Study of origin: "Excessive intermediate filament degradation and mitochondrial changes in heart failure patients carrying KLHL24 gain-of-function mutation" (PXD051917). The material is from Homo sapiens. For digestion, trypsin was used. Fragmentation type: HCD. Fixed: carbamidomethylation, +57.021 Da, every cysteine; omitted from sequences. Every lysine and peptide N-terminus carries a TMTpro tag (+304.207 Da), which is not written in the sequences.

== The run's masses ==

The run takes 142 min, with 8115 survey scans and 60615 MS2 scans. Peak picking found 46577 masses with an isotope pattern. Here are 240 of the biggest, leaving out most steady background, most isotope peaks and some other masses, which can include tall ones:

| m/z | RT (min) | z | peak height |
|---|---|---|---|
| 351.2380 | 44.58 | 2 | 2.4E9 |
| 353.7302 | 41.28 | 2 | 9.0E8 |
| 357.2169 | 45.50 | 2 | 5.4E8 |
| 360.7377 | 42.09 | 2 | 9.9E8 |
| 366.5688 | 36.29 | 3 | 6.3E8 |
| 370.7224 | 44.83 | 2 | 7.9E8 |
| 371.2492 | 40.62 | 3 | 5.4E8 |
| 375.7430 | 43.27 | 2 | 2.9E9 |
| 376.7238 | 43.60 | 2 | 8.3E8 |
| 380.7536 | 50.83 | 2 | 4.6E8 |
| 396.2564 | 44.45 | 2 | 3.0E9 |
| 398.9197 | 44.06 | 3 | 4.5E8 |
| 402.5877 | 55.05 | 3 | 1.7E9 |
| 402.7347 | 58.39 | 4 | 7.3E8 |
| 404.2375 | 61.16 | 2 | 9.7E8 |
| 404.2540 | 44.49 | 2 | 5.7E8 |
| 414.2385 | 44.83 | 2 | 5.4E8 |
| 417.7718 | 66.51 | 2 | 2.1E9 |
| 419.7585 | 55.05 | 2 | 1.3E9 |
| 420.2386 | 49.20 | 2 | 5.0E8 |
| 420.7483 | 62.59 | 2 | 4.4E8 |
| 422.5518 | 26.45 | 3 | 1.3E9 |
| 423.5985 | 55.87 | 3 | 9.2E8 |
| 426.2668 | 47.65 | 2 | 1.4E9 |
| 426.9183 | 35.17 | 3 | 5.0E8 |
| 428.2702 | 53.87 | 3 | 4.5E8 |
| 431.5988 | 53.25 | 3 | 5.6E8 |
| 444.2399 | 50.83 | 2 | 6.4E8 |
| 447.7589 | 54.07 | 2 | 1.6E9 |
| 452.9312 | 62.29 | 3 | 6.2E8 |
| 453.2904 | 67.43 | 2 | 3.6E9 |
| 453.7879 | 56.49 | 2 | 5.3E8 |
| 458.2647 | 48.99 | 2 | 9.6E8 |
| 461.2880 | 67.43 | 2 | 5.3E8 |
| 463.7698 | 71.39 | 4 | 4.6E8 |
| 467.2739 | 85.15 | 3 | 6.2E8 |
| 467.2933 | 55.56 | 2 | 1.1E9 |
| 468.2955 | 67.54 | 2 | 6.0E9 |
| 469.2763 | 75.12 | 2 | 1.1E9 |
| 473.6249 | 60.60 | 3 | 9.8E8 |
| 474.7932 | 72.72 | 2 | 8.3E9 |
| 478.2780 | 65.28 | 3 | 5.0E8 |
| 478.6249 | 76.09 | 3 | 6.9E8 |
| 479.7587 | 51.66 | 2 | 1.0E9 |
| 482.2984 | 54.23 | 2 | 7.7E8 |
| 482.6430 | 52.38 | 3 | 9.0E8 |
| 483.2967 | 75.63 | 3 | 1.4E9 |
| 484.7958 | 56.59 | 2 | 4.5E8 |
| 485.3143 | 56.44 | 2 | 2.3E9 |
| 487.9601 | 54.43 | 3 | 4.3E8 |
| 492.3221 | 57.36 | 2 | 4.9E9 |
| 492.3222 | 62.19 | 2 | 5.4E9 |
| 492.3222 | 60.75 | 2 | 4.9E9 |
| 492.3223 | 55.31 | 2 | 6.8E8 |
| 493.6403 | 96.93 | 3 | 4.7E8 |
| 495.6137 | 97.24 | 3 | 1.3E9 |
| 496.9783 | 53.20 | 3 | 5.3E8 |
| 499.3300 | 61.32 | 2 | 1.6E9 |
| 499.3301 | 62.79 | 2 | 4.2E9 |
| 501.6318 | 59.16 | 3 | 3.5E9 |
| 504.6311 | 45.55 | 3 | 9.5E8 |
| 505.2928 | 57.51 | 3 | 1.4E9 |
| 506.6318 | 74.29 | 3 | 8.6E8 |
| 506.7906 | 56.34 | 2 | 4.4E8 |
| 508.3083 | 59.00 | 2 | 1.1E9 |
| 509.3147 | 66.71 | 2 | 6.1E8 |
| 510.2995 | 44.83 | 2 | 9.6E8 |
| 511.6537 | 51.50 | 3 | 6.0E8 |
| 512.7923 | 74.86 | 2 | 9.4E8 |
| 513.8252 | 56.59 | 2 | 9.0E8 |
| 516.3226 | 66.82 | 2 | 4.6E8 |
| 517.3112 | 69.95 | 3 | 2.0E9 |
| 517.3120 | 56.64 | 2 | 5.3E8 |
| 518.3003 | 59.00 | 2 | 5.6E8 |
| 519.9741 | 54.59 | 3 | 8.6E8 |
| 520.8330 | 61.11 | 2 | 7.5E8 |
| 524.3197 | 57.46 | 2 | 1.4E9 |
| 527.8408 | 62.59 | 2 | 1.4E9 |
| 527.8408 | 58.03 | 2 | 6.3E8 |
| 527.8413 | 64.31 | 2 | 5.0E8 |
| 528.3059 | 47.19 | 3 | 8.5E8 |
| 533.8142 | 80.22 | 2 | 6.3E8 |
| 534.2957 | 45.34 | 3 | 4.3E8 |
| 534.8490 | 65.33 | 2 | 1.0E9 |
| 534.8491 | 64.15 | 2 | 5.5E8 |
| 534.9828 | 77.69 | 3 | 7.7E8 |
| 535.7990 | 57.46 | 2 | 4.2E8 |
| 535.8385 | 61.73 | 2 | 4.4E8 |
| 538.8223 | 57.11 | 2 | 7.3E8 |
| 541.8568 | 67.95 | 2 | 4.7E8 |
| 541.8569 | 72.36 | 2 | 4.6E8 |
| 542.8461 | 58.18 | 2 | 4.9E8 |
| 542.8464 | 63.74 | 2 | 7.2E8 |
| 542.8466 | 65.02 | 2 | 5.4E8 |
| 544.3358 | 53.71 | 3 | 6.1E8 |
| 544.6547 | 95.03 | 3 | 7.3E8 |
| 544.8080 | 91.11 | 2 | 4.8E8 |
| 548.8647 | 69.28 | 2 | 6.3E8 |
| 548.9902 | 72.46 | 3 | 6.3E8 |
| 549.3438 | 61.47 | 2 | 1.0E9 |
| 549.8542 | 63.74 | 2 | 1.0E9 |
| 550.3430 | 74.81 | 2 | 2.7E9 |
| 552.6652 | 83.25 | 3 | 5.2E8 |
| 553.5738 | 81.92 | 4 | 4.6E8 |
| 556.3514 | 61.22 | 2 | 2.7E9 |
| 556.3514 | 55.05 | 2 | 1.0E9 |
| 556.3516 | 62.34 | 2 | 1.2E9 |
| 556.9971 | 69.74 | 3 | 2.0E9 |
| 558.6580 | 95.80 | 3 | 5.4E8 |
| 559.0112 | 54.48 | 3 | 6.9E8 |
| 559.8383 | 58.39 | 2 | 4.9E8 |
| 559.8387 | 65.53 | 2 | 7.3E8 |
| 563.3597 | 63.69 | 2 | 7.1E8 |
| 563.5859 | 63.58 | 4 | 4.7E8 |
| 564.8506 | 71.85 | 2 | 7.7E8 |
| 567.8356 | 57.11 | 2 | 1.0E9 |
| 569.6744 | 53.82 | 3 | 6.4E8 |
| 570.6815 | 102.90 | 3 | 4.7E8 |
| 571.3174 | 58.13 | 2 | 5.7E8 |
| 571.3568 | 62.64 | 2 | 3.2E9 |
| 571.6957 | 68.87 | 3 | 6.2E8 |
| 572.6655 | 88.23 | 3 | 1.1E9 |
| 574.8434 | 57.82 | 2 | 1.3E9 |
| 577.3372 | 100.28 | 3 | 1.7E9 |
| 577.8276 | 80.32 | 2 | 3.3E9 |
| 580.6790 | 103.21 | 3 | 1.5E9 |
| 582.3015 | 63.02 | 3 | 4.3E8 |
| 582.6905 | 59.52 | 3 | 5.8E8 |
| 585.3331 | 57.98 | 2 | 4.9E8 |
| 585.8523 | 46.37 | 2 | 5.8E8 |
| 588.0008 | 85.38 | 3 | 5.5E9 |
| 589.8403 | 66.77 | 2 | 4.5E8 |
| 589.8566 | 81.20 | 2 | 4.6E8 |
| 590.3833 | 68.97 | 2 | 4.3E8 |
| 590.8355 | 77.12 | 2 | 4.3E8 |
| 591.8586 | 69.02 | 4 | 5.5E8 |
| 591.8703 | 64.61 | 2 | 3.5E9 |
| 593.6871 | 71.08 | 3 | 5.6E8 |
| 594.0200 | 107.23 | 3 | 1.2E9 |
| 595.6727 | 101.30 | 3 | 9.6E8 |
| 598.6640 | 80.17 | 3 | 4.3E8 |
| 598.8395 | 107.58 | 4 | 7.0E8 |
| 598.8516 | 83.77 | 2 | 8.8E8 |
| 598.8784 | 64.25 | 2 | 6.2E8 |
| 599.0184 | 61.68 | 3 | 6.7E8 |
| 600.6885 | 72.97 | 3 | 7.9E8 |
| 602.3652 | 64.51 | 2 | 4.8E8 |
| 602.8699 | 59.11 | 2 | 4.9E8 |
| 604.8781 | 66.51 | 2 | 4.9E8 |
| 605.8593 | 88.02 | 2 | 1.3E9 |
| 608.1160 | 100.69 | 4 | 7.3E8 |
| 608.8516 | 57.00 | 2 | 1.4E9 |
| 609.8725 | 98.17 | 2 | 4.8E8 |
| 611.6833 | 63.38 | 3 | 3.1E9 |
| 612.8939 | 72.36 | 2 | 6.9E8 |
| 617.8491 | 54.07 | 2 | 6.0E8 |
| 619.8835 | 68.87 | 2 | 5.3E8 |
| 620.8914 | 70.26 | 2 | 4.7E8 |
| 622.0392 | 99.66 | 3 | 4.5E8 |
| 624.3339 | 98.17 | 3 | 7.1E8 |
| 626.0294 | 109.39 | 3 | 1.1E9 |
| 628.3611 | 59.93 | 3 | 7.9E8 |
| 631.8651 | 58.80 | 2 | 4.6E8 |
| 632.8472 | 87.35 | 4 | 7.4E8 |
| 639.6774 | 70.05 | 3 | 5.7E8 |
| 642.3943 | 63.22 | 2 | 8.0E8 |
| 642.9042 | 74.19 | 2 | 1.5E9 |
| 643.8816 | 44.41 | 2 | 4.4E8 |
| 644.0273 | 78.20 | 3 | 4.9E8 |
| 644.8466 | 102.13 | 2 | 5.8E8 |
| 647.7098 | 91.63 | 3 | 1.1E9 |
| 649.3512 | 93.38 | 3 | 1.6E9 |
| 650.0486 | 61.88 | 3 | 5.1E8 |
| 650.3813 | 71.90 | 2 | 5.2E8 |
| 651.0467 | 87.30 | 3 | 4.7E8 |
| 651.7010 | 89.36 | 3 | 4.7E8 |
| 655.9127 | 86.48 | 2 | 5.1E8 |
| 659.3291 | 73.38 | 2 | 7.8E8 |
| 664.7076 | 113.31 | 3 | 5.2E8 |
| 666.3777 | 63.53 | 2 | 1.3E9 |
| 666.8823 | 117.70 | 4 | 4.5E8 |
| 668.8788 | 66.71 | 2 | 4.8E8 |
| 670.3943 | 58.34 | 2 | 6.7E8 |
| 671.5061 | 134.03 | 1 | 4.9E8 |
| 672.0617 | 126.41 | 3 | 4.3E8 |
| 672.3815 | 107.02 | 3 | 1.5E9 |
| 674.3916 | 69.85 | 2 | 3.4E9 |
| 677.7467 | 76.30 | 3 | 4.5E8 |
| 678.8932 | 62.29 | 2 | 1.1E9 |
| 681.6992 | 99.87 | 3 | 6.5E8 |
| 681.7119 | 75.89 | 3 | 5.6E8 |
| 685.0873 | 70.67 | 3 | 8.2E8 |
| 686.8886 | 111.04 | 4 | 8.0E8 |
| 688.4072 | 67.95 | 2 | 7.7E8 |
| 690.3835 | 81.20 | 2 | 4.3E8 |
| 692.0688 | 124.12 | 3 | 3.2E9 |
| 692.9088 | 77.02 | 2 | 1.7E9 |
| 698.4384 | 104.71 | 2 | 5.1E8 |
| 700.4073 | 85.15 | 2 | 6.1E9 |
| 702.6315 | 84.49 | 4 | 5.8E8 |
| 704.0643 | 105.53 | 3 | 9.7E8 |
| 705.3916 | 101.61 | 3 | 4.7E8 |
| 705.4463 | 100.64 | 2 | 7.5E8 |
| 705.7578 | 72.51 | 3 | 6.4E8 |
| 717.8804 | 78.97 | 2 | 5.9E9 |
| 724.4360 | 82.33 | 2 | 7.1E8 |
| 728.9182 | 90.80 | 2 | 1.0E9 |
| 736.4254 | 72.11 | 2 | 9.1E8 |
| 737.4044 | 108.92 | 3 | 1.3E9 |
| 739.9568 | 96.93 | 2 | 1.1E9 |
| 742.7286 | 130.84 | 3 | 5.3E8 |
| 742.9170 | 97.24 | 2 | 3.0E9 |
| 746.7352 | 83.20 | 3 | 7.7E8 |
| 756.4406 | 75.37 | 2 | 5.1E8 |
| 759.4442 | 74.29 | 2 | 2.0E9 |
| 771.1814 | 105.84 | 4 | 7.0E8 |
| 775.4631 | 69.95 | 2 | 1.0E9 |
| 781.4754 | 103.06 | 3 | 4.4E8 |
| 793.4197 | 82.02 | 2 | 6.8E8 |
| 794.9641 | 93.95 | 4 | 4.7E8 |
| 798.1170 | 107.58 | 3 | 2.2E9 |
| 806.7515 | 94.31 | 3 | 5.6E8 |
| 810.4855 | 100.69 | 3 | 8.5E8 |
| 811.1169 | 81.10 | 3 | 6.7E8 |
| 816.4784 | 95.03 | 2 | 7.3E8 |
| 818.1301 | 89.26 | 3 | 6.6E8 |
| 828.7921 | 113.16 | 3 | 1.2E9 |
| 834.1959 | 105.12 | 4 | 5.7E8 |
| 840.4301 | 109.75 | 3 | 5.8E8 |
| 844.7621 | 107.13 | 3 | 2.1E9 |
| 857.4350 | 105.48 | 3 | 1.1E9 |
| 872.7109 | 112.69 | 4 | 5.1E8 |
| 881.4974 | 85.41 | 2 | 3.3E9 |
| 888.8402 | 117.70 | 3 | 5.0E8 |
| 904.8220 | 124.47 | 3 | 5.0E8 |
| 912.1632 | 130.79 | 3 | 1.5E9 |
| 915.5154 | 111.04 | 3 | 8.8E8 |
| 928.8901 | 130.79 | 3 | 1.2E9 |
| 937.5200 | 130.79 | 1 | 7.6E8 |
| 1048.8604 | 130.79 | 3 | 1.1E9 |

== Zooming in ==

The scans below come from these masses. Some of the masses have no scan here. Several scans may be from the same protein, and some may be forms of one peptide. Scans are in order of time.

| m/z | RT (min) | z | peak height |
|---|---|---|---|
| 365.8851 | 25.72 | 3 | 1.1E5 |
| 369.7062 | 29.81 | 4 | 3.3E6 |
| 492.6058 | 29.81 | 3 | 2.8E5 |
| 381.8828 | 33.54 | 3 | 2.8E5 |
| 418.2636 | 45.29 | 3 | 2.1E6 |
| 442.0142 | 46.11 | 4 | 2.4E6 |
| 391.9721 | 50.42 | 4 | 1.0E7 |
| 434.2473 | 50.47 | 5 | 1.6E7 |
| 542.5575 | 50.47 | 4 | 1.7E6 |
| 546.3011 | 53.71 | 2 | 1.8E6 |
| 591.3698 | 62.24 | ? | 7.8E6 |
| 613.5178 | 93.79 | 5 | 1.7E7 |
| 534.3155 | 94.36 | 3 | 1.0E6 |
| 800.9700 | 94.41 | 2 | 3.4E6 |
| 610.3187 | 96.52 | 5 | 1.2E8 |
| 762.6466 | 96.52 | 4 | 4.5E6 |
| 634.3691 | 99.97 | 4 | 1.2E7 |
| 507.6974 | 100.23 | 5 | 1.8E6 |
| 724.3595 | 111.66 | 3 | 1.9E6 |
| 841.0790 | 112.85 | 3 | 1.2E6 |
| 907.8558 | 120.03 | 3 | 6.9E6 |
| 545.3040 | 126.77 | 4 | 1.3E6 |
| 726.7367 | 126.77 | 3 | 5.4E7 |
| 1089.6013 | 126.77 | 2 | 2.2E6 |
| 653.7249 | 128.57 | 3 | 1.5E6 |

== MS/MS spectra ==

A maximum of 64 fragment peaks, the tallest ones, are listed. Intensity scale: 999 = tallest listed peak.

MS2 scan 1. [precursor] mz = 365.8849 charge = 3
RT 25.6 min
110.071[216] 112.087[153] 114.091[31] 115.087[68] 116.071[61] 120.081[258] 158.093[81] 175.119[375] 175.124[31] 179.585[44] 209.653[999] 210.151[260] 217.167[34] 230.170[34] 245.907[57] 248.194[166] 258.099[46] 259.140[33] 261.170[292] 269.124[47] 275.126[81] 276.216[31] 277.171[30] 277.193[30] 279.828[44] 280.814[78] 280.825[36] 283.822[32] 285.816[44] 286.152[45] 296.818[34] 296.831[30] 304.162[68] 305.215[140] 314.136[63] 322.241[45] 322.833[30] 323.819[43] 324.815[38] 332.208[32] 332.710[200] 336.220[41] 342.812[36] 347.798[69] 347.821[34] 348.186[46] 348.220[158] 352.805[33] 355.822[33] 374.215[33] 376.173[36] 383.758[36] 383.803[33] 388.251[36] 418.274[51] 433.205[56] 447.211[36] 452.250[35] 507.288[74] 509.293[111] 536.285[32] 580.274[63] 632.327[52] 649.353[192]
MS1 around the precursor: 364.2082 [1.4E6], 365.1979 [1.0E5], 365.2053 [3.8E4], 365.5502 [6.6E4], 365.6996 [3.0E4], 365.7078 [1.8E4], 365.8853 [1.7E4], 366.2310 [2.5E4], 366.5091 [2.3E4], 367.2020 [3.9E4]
Peptide matches: unknown

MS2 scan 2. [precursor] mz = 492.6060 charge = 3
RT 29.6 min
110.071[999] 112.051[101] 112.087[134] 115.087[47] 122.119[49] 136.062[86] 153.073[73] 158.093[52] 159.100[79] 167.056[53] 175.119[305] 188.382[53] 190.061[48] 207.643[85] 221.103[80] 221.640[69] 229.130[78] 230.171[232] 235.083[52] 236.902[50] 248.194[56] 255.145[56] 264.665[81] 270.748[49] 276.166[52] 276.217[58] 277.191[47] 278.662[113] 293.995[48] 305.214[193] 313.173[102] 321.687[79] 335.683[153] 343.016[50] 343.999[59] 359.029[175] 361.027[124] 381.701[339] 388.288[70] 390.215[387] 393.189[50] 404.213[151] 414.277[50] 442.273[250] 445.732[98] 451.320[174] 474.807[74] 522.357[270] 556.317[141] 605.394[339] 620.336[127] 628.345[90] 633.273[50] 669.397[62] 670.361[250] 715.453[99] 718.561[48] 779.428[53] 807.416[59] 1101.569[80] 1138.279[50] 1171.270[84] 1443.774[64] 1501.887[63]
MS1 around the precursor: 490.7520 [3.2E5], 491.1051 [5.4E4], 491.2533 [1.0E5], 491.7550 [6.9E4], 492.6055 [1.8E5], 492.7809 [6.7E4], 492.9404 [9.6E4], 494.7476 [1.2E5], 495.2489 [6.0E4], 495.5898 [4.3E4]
Peptide matches: {"HNNHM[Oxidation]AK": "high, 99%"}
Source protein: Creatine kinase B-type (CKB, P12277) (or a close relative)
Labelled peaks:
110.071	imm. H
221.640	b1++
278.662	b2++
305.214	intact tag
335.683	b3++
404.213	b4++
414.277	a1
442.273	b1
451.320	y1
522.357	y2
556.317	b2
605.394	y3-CH4SO
669.397	y3
670.361	b3
779.428	a4
807.416	b4

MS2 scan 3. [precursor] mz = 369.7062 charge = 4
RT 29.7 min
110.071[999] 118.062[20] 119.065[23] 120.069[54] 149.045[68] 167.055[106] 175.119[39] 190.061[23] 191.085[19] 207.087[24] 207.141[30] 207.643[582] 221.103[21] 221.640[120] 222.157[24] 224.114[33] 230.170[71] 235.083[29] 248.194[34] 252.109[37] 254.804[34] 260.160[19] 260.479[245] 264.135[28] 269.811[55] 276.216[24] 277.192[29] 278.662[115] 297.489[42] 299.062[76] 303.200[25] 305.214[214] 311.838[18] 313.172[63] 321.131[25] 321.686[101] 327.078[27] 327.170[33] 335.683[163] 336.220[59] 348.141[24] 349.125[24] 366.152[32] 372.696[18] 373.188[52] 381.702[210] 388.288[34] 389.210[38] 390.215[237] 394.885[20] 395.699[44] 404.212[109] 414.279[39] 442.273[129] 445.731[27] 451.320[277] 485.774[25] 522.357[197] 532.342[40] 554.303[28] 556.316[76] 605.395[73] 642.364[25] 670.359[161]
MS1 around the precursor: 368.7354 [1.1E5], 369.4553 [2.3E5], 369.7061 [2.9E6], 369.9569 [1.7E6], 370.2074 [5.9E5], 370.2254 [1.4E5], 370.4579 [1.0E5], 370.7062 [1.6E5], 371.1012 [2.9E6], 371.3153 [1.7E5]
Same neutral mass as scan 2, at another charge and at about the same time. The peaks in common include that scan's b1++, b2, b2++, b3, b3++, b4++, y1 and y2.
Peptide matches: {"HNNHM[Oxidation]AK": "high, 99%"}
Source protein: Creatine kinase B-type (CKB, P12277) (or a close relative)
Labelled peaks:
110.071	imm. H
221.640	b1++
224.114	int. NH-CO
252.109	int. NH
269.811	b4+++
278.662	b2++
305.214	intact tag
327.170	b3-NH3++
335.683	b3++
366.152	int. NNH
395.699	b4-NH3++
404.212	b4++
414.279	a1
442.273	b1
451.320	y1
522.357	y2
556.316	b2
605.395	y3-CH4SO
642.364	a3
670.359	b3

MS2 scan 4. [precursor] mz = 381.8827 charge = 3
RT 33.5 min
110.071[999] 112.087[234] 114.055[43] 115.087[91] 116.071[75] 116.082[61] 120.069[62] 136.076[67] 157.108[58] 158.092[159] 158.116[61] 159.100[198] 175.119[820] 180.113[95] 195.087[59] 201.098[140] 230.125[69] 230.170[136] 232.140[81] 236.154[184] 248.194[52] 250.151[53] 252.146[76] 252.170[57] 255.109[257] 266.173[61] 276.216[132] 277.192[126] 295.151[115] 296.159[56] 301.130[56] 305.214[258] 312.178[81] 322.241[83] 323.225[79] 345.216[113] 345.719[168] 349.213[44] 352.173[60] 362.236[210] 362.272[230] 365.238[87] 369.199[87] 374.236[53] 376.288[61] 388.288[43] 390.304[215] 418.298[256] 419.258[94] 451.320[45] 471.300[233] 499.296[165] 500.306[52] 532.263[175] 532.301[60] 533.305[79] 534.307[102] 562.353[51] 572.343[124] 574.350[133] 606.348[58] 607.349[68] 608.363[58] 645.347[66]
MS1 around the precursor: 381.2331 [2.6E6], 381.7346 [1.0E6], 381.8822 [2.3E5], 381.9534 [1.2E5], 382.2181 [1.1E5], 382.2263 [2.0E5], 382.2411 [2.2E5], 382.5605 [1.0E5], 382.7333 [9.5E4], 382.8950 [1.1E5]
Peptide matches: {"GHIYHGR": "fairly high, 90%"}
Source protein: N-acylethanolamine-hydrolyzing acid amidase (NAAA, Q02083)
Labelled peaks:
110.071	imm. H
112.087	imm. R-NH3
136.076	imm. Y
157.108	y1-H2O
158.092	y1-NH3
175.119	y1
232.140	y2
250.151	b2++
305.214	intact tag
352.173	y3-NH3
362.236	b1
369.199	y3
471.300	a2
499.296	b2
532.263	y4
645.347	y5

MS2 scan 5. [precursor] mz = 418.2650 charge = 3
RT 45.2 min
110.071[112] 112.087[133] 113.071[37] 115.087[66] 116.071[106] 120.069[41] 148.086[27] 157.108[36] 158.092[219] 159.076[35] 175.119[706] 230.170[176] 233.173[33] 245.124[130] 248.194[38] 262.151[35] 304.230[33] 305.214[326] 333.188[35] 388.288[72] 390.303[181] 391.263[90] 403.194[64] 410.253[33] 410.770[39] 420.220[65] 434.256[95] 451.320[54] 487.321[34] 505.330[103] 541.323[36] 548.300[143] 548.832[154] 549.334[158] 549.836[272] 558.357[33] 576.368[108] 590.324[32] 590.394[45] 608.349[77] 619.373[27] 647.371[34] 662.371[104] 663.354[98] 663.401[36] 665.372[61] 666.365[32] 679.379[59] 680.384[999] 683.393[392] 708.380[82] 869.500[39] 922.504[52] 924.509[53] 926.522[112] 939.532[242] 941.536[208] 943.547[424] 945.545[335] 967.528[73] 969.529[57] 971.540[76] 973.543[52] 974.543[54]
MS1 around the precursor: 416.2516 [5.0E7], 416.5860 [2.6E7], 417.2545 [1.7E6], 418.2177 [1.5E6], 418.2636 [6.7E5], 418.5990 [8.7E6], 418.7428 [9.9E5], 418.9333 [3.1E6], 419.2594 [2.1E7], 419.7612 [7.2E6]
Peptide matches: unknown

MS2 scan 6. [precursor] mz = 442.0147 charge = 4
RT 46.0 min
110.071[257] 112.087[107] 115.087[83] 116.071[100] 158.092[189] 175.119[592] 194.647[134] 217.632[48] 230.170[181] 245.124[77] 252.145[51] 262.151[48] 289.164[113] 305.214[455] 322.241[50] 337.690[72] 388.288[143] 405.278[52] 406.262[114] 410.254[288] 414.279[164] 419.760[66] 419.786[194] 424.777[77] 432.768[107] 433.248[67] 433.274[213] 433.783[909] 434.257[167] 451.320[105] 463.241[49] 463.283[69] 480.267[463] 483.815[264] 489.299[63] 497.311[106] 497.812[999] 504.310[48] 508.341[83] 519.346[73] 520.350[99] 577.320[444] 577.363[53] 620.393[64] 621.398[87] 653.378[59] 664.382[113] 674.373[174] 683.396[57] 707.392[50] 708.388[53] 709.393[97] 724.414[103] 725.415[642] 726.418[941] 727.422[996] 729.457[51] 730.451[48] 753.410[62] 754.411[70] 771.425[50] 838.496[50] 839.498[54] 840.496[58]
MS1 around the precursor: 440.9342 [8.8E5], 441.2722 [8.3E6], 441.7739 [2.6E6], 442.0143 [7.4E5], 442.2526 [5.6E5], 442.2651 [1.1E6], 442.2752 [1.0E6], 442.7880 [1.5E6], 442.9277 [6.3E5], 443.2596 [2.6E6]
Peptide matches: {"EKQPPPPAHR": "high, 99%"}
Source protein: Interferon regulatory factor 2-binding protein 2 (IRF2BP2, Q7Z5L9)
Labelled peaks:
110.071	imm. H
112.087	imm. R-NH3
158.092	y1-NH3
175.119	y1
289.164	y5++
305.214	intact tag
337.690	y6++
406.262	a1
424.777	b2-H2O++
433.783	b2++
434.257	b1
463.241	y4-NH3
480.267	y4
489.299	b3-NH3++
497.812	b3++
577.320	y5
674.373	y6
771.425	y7

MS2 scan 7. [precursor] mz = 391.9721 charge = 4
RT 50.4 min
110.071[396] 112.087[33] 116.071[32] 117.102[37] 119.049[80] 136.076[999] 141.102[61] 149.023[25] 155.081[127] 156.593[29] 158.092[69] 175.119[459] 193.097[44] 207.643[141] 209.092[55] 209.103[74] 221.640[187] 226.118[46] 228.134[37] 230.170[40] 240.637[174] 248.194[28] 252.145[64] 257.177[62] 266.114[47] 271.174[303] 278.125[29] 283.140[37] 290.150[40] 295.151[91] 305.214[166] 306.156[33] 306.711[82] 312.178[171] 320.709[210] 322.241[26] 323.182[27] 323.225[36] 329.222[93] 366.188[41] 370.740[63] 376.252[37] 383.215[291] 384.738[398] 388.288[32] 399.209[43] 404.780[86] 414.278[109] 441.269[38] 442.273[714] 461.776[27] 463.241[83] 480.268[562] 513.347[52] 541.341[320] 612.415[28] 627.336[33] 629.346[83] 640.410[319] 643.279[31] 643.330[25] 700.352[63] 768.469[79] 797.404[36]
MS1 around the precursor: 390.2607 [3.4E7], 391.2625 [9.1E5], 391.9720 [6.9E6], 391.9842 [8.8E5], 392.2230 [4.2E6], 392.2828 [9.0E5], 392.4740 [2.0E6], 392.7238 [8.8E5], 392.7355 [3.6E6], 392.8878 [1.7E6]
Peptide matches: {"HVVQPGYPAHR": "high, 99%"}
Source protein: Dephospho-CoA kinase domain-containing protein (DCAKD, Q8WVC6)
Labelled peaks:
110.071	imm. H
112.087	imm. R-NH3
136.076	imm. Y
155.081	int. PG
156.593	y2++
158.092	y1-NH3
175.119	y1
209.103	int. AH
221.640	b1++
226.118	int. QP
228.134	int. VQ
240.637	y4++
271.174	b2++
283.140	int. QPG
295.151	y2-NH3
305.214	intact tag
306.156	int. PAH
312.178	y2
320.709	b3++
366.188	y3-NH3
383.215	y3
384.738	b4++
399.209	y7++
414.278	a1
442.273	b1
461.776	b6++
480.268	y4
513.347	a2
541.341	b2
612.415	a3
640.410	b3
643.330	y5
700.352	y6
768.469	b4
797.404	y7

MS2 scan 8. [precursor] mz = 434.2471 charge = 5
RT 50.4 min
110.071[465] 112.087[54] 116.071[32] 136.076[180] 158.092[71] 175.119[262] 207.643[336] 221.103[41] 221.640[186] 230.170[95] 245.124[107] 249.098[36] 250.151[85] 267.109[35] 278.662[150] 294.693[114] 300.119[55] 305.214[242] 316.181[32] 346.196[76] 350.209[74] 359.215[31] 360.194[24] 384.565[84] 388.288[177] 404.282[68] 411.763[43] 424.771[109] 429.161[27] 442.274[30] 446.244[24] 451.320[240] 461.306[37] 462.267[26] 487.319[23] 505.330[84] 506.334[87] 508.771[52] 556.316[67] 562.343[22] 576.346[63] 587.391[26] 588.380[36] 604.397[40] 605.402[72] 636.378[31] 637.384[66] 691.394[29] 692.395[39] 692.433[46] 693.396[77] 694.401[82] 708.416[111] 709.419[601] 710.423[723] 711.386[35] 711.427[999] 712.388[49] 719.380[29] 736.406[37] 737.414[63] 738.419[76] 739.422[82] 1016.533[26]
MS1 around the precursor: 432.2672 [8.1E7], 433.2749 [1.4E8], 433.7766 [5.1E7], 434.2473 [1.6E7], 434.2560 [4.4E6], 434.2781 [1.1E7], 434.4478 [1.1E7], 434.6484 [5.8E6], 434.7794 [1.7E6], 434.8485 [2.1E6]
Peptide matches: {"HGGYKPSDEHK": "high, 99%"}
Source protein: Creatine kinase B-type (CKB, P12277)
Labelled peaks:
110.071	imm. H
136.076	imm. Y
221.640	b1++
250.151	b2++
278.662	b3++
294.693	y2++
300.119	int. PSD
305.214	intact tag
350.209	y3-H2O++
359.215	y3++
360.194	b4++
384.565	b5+++
429.161	int. PSDE
442.274	b1
451.320	y1
508.771	y6++
556.316	b3
576.346	b5++
588.380	y2
719.380	b4
1016.533	y6

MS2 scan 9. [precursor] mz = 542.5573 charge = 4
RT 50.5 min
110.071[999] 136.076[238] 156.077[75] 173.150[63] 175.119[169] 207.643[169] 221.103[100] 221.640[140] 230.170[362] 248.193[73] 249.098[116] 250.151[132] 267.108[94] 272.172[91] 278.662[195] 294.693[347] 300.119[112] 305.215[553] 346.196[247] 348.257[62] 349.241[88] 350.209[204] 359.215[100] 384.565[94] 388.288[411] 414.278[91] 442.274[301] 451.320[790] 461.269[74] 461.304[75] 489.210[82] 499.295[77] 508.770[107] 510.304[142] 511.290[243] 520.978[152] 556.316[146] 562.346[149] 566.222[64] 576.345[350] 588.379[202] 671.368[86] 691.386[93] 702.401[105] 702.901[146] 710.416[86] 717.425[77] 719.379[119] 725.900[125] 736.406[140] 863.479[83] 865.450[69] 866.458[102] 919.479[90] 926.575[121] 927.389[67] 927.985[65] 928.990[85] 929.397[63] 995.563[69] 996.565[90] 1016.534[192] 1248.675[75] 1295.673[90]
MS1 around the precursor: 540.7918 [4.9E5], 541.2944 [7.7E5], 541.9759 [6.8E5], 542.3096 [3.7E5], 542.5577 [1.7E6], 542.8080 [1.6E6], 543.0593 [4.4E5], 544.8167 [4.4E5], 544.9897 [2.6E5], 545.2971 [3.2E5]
Same neutral mass as scan 8, at another charge and at about the same time. Recurring here: scan 8's b5++, b5+++, y1, y2, y2++, y3++, y6 and y6++.
Peptide matches: {"HGGYKPSDEHK": "high, 99%"}
Source protein: Creatine kinase B-type (CKB, P12277)
Labelled peaks:
110.071	imm. H
136.076	imm. Y
221.640	b1++
249.098	int. EH-H2O
250.151	b2++
267.108	int. EH
278.662	b3++
294.693	y2++
300.119	int. PSD
305.215	intact tag
350.209	y3-H2O++
359.215	y3++
384.565	b5+++
414.278	a1
442.274	b1
451.320	y1
499.295	b2
508.770	y6++
556.316	b3
566.222	int. PSDEH
576.345	b5++
588.379	y2
691.386	a4
710.416	int. GGYK
717.425	y3
719.379	b4
725.900	b8++
863.479	y10++
919.479	y5
1016.534	y6

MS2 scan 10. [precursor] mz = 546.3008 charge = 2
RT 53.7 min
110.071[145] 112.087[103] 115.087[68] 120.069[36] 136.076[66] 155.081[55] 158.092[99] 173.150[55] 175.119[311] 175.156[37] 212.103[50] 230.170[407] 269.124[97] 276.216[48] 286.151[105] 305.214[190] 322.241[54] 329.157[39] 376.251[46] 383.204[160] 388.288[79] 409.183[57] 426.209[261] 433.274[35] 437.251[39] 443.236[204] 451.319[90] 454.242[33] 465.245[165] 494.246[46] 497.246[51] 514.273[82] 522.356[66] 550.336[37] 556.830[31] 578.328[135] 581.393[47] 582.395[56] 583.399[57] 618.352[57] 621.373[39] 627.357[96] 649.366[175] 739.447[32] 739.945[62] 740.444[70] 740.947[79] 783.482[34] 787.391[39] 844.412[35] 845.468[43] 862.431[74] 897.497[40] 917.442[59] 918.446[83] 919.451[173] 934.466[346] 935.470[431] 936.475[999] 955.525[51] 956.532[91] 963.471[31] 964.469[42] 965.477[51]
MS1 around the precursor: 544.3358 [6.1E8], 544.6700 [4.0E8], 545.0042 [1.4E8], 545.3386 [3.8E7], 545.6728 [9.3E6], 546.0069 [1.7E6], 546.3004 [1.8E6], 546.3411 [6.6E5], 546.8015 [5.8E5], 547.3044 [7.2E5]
Peptide matches: {"CLAPGGGR": "high, 98%"}
Source protein: Rho guanine nucleotide exchange factor 40 (ARHGEF40, Q8TER5)
Labelled peaks:
112.087	imm. R-NH3
158.092	y1-NH3
175.119	y1
212.103	int. PGG
269.124	int. PGGG
305.214	intact tag
329.157	y4-NH3
426.209	y5-NH3
437.251	a1
443.236	y5
465.245	b1
497.246	y6-NH3
514.273	y6
550.336	a2
578.328	b2
621.373	a3
627.357	y7
649.366	b3

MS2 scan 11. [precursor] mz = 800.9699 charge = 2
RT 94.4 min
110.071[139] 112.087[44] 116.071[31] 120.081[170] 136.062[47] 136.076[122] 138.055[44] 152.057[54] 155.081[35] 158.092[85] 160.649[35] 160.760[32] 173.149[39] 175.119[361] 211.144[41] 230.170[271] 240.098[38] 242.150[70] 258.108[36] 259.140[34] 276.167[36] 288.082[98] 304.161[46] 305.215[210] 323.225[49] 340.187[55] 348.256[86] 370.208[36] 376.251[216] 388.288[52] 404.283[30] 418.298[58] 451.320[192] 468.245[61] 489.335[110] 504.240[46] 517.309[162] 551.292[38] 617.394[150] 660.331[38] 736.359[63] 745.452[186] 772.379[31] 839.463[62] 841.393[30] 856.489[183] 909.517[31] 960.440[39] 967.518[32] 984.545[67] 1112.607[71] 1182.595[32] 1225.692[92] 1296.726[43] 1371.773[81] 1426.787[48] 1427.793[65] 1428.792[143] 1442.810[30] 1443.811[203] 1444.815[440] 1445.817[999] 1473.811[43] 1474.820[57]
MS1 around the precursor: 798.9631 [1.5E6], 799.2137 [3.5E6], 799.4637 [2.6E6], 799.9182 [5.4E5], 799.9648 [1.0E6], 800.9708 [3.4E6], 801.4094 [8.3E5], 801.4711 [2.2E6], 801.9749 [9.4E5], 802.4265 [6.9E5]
Peptide matches: {"ALQQPLEQLTR": "high, 99%"}
Source protein: Rho guanine nucleotide exchange factor 40 (ARHGEF40, Q8TER5)
Labelled peaks:
112.087	imm. R-NH3
158.092	y1-NH3
175.119	y1
259.140	y2-NH3
276.167	y2
305.215	intact tag
340.187	int. PLE
348.256	a1
370.208	int. LQQ
376.251	b1
468.245	int. QPLE
489.335	b2
517.309	y4
617.394	b3
745.452	b4
839.463	y7-NH3
856.489	y7
967.518	y8-NH3
984.545	y8
1112.607	y9
1225.692	y10

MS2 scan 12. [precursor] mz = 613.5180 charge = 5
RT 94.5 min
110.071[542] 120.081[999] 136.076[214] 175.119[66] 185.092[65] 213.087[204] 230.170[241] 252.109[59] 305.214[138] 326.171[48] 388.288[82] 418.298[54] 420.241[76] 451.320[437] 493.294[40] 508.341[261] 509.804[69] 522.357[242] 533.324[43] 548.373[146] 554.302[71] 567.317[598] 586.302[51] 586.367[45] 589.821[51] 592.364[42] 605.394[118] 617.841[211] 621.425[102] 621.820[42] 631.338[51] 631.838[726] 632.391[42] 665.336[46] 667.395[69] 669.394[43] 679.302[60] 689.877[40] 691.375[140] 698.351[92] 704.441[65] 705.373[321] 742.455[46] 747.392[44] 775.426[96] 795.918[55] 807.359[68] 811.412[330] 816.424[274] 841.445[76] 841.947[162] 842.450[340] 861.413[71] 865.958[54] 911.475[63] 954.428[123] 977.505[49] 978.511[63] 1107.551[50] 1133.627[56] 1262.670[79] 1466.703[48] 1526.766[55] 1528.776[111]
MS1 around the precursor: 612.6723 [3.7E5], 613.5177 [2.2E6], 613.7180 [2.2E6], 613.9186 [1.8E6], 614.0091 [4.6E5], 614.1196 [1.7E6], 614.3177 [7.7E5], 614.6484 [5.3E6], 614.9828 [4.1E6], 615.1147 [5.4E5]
Compared with scan 2, this peptide measures about 1587.76 Da heavier. Shared peaks include scan 2's y1, y2 and y3.
Peptide matches: {"LRFPAEDEFPDLSAHNNHM[Oxidation]AK": "high, 99%"}
Source protein: Creatine kinase B-type (CKB, P12277)
Labelled peaks:
110.071	imm. H
120.081	imm. F
185.092	int. PD-CO
213.087	int. PD
252.109	int. HN
305.214	intact tag
326.171	int. PDL
418.298	b1
451.320	y1
509.804	b6++
522.357	y2
554.302	y7-CH4SO++
567.317	b7++
586.302	y7++
589.821	y8-CH4SO++
605.394	y3-CH4SO
621.820	y8++
631.838	b8++
665.336	y9++
669.394	y3
704.441	b3-NH3
705.373	b9++
742.455	y4-CH4SO
811.412	b11++
911.475	b13++
1133.627	b7
1262.670	b8

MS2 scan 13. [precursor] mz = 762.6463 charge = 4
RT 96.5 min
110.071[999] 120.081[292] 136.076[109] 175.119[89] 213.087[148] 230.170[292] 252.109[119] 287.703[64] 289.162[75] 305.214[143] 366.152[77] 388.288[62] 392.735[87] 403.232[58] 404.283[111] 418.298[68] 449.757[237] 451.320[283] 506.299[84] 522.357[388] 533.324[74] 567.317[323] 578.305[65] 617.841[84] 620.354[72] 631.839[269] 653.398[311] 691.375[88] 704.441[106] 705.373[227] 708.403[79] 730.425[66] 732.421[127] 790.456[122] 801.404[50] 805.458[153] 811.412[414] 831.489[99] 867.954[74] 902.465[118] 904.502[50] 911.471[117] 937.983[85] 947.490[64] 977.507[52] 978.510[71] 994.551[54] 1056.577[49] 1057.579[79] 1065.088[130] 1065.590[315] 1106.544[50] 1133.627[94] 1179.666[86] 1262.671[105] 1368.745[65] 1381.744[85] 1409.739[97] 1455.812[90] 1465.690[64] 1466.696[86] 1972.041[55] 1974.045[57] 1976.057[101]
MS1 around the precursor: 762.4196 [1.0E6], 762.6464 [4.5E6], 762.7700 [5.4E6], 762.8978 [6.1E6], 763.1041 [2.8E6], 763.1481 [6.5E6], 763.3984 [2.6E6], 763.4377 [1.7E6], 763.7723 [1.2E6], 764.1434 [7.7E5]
Against scan 12, the neutral mass is about 16.00 Da lighter. Recurring here: scan 12's b7++, b8, b8++, b9++, b11++, b13++, y1 and y2. Moved by the same mass, divided by the ion's charge: scan 12's y3 to 653.398, y7++ to 578.305.
Peptide matches: {"LRFPAEDEFPDLSAHNNHMAK": "high, 99%"}
Source protein: Creatine kinase B-type (CKB, P12277)
Labelled peaks:
110.071	imm. H
120.081	imm. F
213.087	int. PD
252.109	int. HN
287.703	b2++
305.214	intact tag
366.152	int. HNN
418.298	b1
451.320	y1
522.357	y2
567.317	b7++
578.305	y7++
631.839	b8++
653.398	y3
704.441	b3-NH3
705.373	b9++
790.456	y4
811.412	b11++
867.954	b12++
902.465	b13-H2O++
904.502	y5
911.471	b13++
937.983	b14-H2O++
1133.627	b7
1262.671	b8
1381.744	a9
1409.739	b9

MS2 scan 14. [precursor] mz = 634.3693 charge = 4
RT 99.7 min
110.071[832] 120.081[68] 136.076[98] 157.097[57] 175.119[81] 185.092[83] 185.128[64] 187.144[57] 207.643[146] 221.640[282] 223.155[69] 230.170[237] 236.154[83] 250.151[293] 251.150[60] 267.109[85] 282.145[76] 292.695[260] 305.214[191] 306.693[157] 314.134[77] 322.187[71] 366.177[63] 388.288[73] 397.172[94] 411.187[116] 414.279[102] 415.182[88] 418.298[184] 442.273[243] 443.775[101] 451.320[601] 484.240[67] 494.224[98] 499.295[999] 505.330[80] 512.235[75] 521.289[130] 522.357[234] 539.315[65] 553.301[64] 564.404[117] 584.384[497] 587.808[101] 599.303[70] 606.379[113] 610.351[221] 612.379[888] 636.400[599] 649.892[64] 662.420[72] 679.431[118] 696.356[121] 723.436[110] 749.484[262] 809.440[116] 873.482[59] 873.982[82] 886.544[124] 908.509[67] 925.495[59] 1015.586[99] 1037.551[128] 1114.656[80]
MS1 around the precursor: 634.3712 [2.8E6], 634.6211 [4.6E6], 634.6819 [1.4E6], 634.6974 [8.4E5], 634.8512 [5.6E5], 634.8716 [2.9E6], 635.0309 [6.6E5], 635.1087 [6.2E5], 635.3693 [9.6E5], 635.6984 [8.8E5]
Peptide matches: {"HGLPPSETIAIVEHINAK": "high, 99%"}
Source protein: Pyridoxal phosphate homeostasis protein (PLPBP, O94903)
Labelled peaks:
110.071	imm. H
157.097	int. PS-CO
185.092	int. PS
185.128	int. IA
221.640	b1++
223.155	int. HI-CO
250.151	b2++
251.150	int. HI
267.109	int. EH
282.145	int. PPS
305.214	intact tag
306.693	b3++
314.134	int. PSE
366.177	int. VEH
411.187	int. PPSE
414.279	a1
415.182	int. PSET
442.273	b1
443.775	y5++
451.320	y1
499.295	b2
505.330	y2-NH3
512.235	int. PPSET
522.357	y2
553.301	b8-H2O++
584.384	a3
599.303	int. PSETIA
612.379	b3
636.400	y3
649.892	y9++
749.484	y4
886.544	y5
1015.586	y6
1114.656	y7

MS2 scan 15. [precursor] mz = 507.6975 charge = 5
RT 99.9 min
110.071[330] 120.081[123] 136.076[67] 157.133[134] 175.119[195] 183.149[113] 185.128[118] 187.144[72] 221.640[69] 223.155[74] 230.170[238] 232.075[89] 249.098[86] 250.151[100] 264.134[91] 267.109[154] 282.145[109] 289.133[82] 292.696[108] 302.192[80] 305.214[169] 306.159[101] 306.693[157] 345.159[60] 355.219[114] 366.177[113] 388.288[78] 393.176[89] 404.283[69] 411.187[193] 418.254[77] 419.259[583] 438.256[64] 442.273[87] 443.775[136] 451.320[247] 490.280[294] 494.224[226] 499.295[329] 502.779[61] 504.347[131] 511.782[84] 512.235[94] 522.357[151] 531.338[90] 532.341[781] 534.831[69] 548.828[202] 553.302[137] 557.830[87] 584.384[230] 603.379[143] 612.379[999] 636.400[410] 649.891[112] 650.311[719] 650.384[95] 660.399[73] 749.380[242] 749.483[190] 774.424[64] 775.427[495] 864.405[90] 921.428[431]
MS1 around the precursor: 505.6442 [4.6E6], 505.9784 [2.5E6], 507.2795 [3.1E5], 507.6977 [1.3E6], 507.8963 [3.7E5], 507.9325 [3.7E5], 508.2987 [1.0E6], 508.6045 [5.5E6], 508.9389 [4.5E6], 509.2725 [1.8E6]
The same neutral mass as scan 14, in a different charge state and at about the same time. The peaks in common include scan 14's b3, b3++, y1, y2, y3, y4, y5++ and y9++.
Peptide matches: {"HGLPPSETIAIVEHINAK": "high, 99%"}
Source protein: Pyridoxal phosphate homeostasis protein (PLPBP, O94903)
Labelled peaks:
110.071	imm. H
221.640	b1++
250.151	b2++
264.134	int. PPS-H2O
282.145	int. PPS
305.214	intact tag
306.693	b3++
355.219	b4++
366.177	int. VEH
411.187	int. PPSE
438.256	b6-H2O++
442.273	b1
443.775	y5++
451.320	y1
499.295	b2
502.779	b7-H2O++
504.347	y2-H2O
511.782	b7++
512.235	int. PPSET
522.357	y2
548.828	y7-H2O++
553.302	b8-H2O++
557.830	y7++
584.384	a3
612.379	b3
636.400	y3
649.891	y9++
749.483	y4
Looks chimeric with: NLAGDVCAIMR [z=3] - y1 175.119, y2 306.159, y4 490.280, b2 532.341, b3 603.379, y5 650.311, b4 660.399, y6 749.380, b5 775.427, y7 864.405, y8 921.428

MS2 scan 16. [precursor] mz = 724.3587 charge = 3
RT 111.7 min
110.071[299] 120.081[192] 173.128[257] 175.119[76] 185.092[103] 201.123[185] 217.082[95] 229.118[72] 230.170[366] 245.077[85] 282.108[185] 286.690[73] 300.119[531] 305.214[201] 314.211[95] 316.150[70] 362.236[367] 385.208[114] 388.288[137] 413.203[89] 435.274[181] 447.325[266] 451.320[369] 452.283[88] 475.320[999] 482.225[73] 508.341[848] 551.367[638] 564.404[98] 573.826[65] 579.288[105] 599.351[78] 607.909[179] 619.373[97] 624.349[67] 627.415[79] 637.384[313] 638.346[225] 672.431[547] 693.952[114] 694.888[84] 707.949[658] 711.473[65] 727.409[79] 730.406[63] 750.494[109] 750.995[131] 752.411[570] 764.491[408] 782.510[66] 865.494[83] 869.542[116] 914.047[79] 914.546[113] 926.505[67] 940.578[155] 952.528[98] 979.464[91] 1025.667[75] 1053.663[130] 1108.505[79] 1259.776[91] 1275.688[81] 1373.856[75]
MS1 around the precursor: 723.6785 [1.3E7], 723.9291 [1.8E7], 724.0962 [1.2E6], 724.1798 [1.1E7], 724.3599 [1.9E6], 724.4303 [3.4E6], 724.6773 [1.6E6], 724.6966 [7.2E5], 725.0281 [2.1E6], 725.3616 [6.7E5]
Peptide matches: {"FFQQAHEWVDEGFAR": "fairly high, 90%"}
Source protein: Rho guanine nucleotide exchange factor 40 (ARHGEF40, Q8TER5)
Labelled peaks:
110.071	imm. H
120.081	imm. F
175.119	y1
305.214	intact tag
452.283	b1
482.225	y12+++
579.288	y5
599.351	b2
727.409	b3
926.505	b5
979.464	y8
1108.505	y9
Looks chimeric with: GIPPKIEALPSDISIDEGK [z=4] - y1 451.320, b2 475.320, y2 508.341, y3 637.384, y4 752.411, y5 865.494, y6 952.528

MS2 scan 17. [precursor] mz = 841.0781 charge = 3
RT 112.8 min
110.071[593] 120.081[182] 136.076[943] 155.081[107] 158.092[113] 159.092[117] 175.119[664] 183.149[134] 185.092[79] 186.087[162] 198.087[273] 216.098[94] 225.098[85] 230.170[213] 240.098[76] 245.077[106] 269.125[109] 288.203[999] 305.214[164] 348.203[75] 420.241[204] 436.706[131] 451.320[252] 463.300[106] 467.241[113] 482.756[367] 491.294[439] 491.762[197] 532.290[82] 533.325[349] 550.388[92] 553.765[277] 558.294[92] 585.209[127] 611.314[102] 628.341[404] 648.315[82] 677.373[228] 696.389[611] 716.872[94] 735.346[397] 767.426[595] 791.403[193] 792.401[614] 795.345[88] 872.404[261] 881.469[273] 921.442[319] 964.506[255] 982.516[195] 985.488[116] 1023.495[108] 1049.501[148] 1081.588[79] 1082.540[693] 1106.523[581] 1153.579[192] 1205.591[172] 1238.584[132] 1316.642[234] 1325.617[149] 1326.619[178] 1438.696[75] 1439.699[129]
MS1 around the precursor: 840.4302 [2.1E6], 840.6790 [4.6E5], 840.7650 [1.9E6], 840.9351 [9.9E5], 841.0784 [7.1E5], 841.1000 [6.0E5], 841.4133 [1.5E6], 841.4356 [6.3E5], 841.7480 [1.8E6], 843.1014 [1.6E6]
Peptide matches: {"WWDEQGVYAPLHSMNDLR": "high, 99%"}
Source protein: Ubiquinone biosynthesis O-methyltransferase, mitochondrial (COQ3, Q9NZJ6)
Labelled peaks:
110.071	imm. H
136.076	imm. Y
158.092	y1-NH3
159.092	imm. W
175.119	y1
186.087	int. QG
225.098	int. HS
245.077	int. DE
288.203	y2
305.214	intact tag
348.203	int. PLH
436.706	y7++
463.300	a1
491.294	b1
648.315	y5
677.373	b2
735.346	y6
792.401	b3
872.404	y7
921.442	b4
985.488	y8
1049.501	b5
1082.540	y9
1106.523	b6
1153.579	y10
1205.591	b7
1316.642	y11
1439.699	b9
Looks chimeric with: DLYANTVLSGGTTMYPGIADR [z=3] - b2 533.325, y6 628.341, b3 696.389, b4 767.426, y7 791.403, b5 881.469, b6 982.516, y9 1023.495, b7 1081.588, y12 1238.584, y13 1325.617, y14 1438.696

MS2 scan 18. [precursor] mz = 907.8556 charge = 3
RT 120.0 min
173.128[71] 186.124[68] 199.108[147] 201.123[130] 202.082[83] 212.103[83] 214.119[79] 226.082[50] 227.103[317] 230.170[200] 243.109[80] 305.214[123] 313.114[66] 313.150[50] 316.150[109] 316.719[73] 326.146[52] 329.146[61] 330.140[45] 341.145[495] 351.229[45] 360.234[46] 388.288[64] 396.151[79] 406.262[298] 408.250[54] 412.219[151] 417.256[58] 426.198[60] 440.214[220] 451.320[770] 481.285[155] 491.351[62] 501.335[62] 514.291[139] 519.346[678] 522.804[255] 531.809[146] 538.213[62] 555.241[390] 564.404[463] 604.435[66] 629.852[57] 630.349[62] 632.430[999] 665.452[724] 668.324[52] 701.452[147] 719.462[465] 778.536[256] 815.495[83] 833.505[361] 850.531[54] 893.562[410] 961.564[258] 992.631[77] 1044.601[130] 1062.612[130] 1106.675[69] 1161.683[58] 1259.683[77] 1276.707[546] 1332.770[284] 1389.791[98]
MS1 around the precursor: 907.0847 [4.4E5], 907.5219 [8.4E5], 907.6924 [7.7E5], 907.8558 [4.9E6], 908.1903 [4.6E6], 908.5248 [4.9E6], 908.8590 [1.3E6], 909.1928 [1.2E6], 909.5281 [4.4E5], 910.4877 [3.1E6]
Peptide matches: {"TILSNQTVDIPENVDITLK": "high, 99%"}
Source protein: Large ribosomal subunit protein uL6 (RPL9, P32969)
Labelled peaks:
173.128	int. LS-CO
186.124	int. NV-CO
199.108	int. PE-CO
201.123	int. LS
202.082	int. SN
214.119	int. NV
227.103	int. PE
243.109	int. NQ
305.214	intact tag
316.150	int. TVD
329.146	int. NVD
330.140	int. SNQ
341.145	int. PEN
406.262	b1
440.214	int. PENV
451.320	y1
491.351	a2
501.335	b2-H2O
519.346	b2
555.241	int. PENVD
564.404	y2
604.435	a3
632.430	b3
665.452	y3
668.324	int. PENVDI
701.452	b4-H2O
719.462	b4
778.536	y4
815.495	b5-H2O
833.505	b5
893.562	y5
961.564	b6
992.631	y6
1044.601	b7-H2O
1062.612	b7
1106.675	y7
1161.683	b8
1259.683	b9-NH3
1276.707	b9
1332.770	y9
1389.791	b10

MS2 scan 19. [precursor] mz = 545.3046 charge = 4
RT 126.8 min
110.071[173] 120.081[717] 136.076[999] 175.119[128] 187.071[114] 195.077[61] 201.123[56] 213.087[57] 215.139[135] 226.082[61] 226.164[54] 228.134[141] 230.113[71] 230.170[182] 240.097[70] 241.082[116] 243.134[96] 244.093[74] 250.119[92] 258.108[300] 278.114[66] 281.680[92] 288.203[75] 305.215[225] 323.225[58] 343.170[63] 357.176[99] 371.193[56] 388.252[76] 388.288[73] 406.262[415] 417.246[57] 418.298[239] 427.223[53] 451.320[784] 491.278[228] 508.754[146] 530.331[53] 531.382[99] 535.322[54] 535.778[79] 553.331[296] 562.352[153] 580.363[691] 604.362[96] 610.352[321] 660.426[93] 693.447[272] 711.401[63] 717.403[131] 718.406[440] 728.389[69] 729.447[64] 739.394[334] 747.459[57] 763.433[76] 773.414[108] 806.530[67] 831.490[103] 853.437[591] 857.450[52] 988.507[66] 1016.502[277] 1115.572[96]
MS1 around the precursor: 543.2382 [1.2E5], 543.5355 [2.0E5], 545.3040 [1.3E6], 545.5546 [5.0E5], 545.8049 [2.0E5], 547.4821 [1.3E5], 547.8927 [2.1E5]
Peptide matches: {"TFGENYVQELLEK": "high, 99%"}
Source protein: Pyridoxal phosphate homeostasis protein (PLPBP, O94903)
Labelled peaks:
120.081	imm. F
136.076	imm. Y
187.071	int. GE
215.139	int. EL-CO
226.082	int. EN-H2O
226.164	y1++
228.134	int. VQ
230.113	int. QE-CO
240.097	int. QE-H2O
243.134	int. EL
244.093	int. EN
250.119	int. NY-CO
258.108	int. QE
278.114	int. NY
281.680	y2-H2O++
305.215	intact tag
357.176	int. VQE
371.193	int. QEL
406.262	b1
451.320	y1
535.322	b2-H2O
553.331	b2
562.352	y2-H2O
580.363	y2
610.352	b3
693.447	y3
711.401	y9-H2O++
739.394	b4
806.530	y4
853.437	b5
988.507	a6
1016.502	b6
1115.572	b7

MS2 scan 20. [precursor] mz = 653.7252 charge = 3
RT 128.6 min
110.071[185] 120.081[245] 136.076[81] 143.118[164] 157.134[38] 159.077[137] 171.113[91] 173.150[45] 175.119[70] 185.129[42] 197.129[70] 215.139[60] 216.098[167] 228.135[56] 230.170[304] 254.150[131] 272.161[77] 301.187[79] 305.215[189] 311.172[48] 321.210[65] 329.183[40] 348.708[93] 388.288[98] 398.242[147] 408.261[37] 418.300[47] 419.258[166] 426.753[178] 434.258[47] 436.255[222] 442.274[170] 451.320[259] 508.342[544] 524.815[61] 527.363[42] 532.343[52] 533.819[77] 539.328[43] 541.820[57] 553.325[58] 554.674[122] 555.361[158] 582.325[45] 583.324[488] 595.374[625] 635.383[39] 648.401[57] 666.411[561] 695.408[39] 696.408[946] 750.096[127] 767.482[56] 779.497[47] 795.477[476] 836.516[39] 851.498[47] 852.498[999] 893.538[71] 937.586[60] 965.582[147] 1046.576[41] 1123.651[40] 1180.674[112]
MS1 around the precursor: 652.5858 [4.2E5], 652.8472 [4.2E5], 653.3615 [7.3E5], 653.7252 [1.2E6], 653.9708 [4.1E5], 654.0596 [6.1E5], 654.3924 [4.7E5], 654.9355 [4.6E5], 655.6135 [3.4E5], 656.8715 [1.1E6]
Peptide matches: {"MFLVGLTGGIASGK": "high, 99%"}
Source protein: Dephospho-CoA kinase domain-containing protein (DCAKD, Q8WVC6)
Labelled peaks:
120.081	imm. F
143.118	int. GL-CO
157.134	int. IA-CO
159.077	int. TG
171.113	int. GL
185.129	int. IA
197.129	int. LT-H2O
215.139	int. LT
216.098	int. TGG
228.135	int. GGI
254.150	int. GLT-H2O
272.161	int. GLT
305.215	intact tag
329.183	int. GLTG
408.261	a1
436.255	b1
451.320	y1
508.342	y2
583.324	b2
595.374	y3
648.401	y4-H2O
666.411	y4
696.408	b3
767.482	a4
779.497	y5
795.477	b4
836.516	y6
852.498	b5
893.538	y7
937.586	a6
965.582	b6
1123.651	b8
1180.674	b9

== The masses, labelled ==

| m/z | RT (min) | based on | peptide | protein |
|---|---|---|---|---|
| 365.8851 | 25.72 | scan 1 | not assigned | - |
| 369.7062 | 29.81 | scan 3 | HNNHM[Oxidation]AK | CKB (or a close relative) |
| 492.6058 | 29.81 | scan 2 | HNNHM[Oxidation]AK | CKB (or a close relative) |
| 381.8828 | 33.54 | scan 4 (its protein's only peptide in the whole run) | GHIYHGR | NAAA (rests on one peptide) |
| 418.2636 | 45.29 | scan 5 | not assigned | - |
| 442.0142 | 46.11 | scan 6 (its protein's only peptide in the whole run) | EKQPPPPAHR | IRF2BP2 (rests on one peptide) |
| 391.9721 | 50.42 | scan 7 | HVVQPGYPAHR | DCAKD |
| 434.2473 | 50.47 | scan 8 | HGGYKPSDEHK | CKB |
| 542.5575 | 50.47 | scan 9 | HGGYKPSDEHK | CKB |
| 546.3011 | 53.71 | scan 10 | CLAPGGGR | ARHGEF40 |
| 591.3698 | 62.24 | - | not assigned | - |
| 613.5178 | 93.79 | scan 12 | LRFPAEDEFPDLSAHNNHM[Oxidation]AK | CKB |
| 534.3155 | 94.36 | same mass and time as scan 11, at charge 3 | ALQQPLEQLTR | ARHGEF40 |
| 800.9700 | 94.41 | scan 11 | ALQQPLEQLTR | ARHGEF40 |
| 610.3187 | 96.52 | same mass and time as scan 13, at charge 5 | LRFPAEDEFPDLSAHNNHMAK | CKB |
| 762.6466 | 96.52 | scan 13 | LRFPAEDEFPDLSAHNNHMAK | CKB |
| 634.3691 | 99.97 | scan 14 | HGLPPSETIAIVEHINAK | PLPBP |
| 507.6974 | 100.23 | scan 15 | HGLPPSETIAIVEHINAK | PLPBP |
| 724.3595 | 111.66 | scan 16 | FFQQAHEWVDEGFAR | ARHGEF40 |
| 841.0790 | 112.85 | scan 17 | WWDEQGVYAPLHSMNDLR | COQ3 |
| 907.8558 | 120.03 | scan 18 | TILSNQTVDIPENVDITLK | RPL9 |
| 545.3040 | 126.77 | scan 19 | TFGENYVQELLEK | PLPBP |
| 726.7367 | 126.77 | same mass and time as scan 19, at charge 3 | TFGENYVQELLEK | PLPBP |
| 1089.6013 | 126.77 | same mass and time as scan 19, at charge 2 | TFGENYVQELLEK | PLPBP |
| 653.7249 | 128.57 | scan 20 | MFLVGLTGGIASGK | DCAKD |

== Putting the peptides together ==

- Scans 2, 3, 8, 9, 12 and 13: 3 peptides of Creatine kinase B-type (CKB, P12277). These scans cover residues 12-32 and 97-107 of its 381 residues. 1 of the peptides could also come from a close relative.
- Scans 7 and 20: 2 peptides of Dephospho-CoA kinase domain-containing protein (DCAKD, Q8WVC6). These scans cover residues 1-14 and 37-47 of its 231 residues.
- Scans 10, 11 and 16: 3 peptides of Rho guanine nucleotide exchange factor 40 (ARHGEF40, Q8TER5). These scans cover residues 123-130, 877-891 and 1203-1213 of its 1519 residues.
- Scans 14, 15 and 19: 2 peptides of Pyridoxal phosphate homeostasis protein (PLPBP, O94903). These scans cover residues 64-76 and 154-171 of its 275 residues.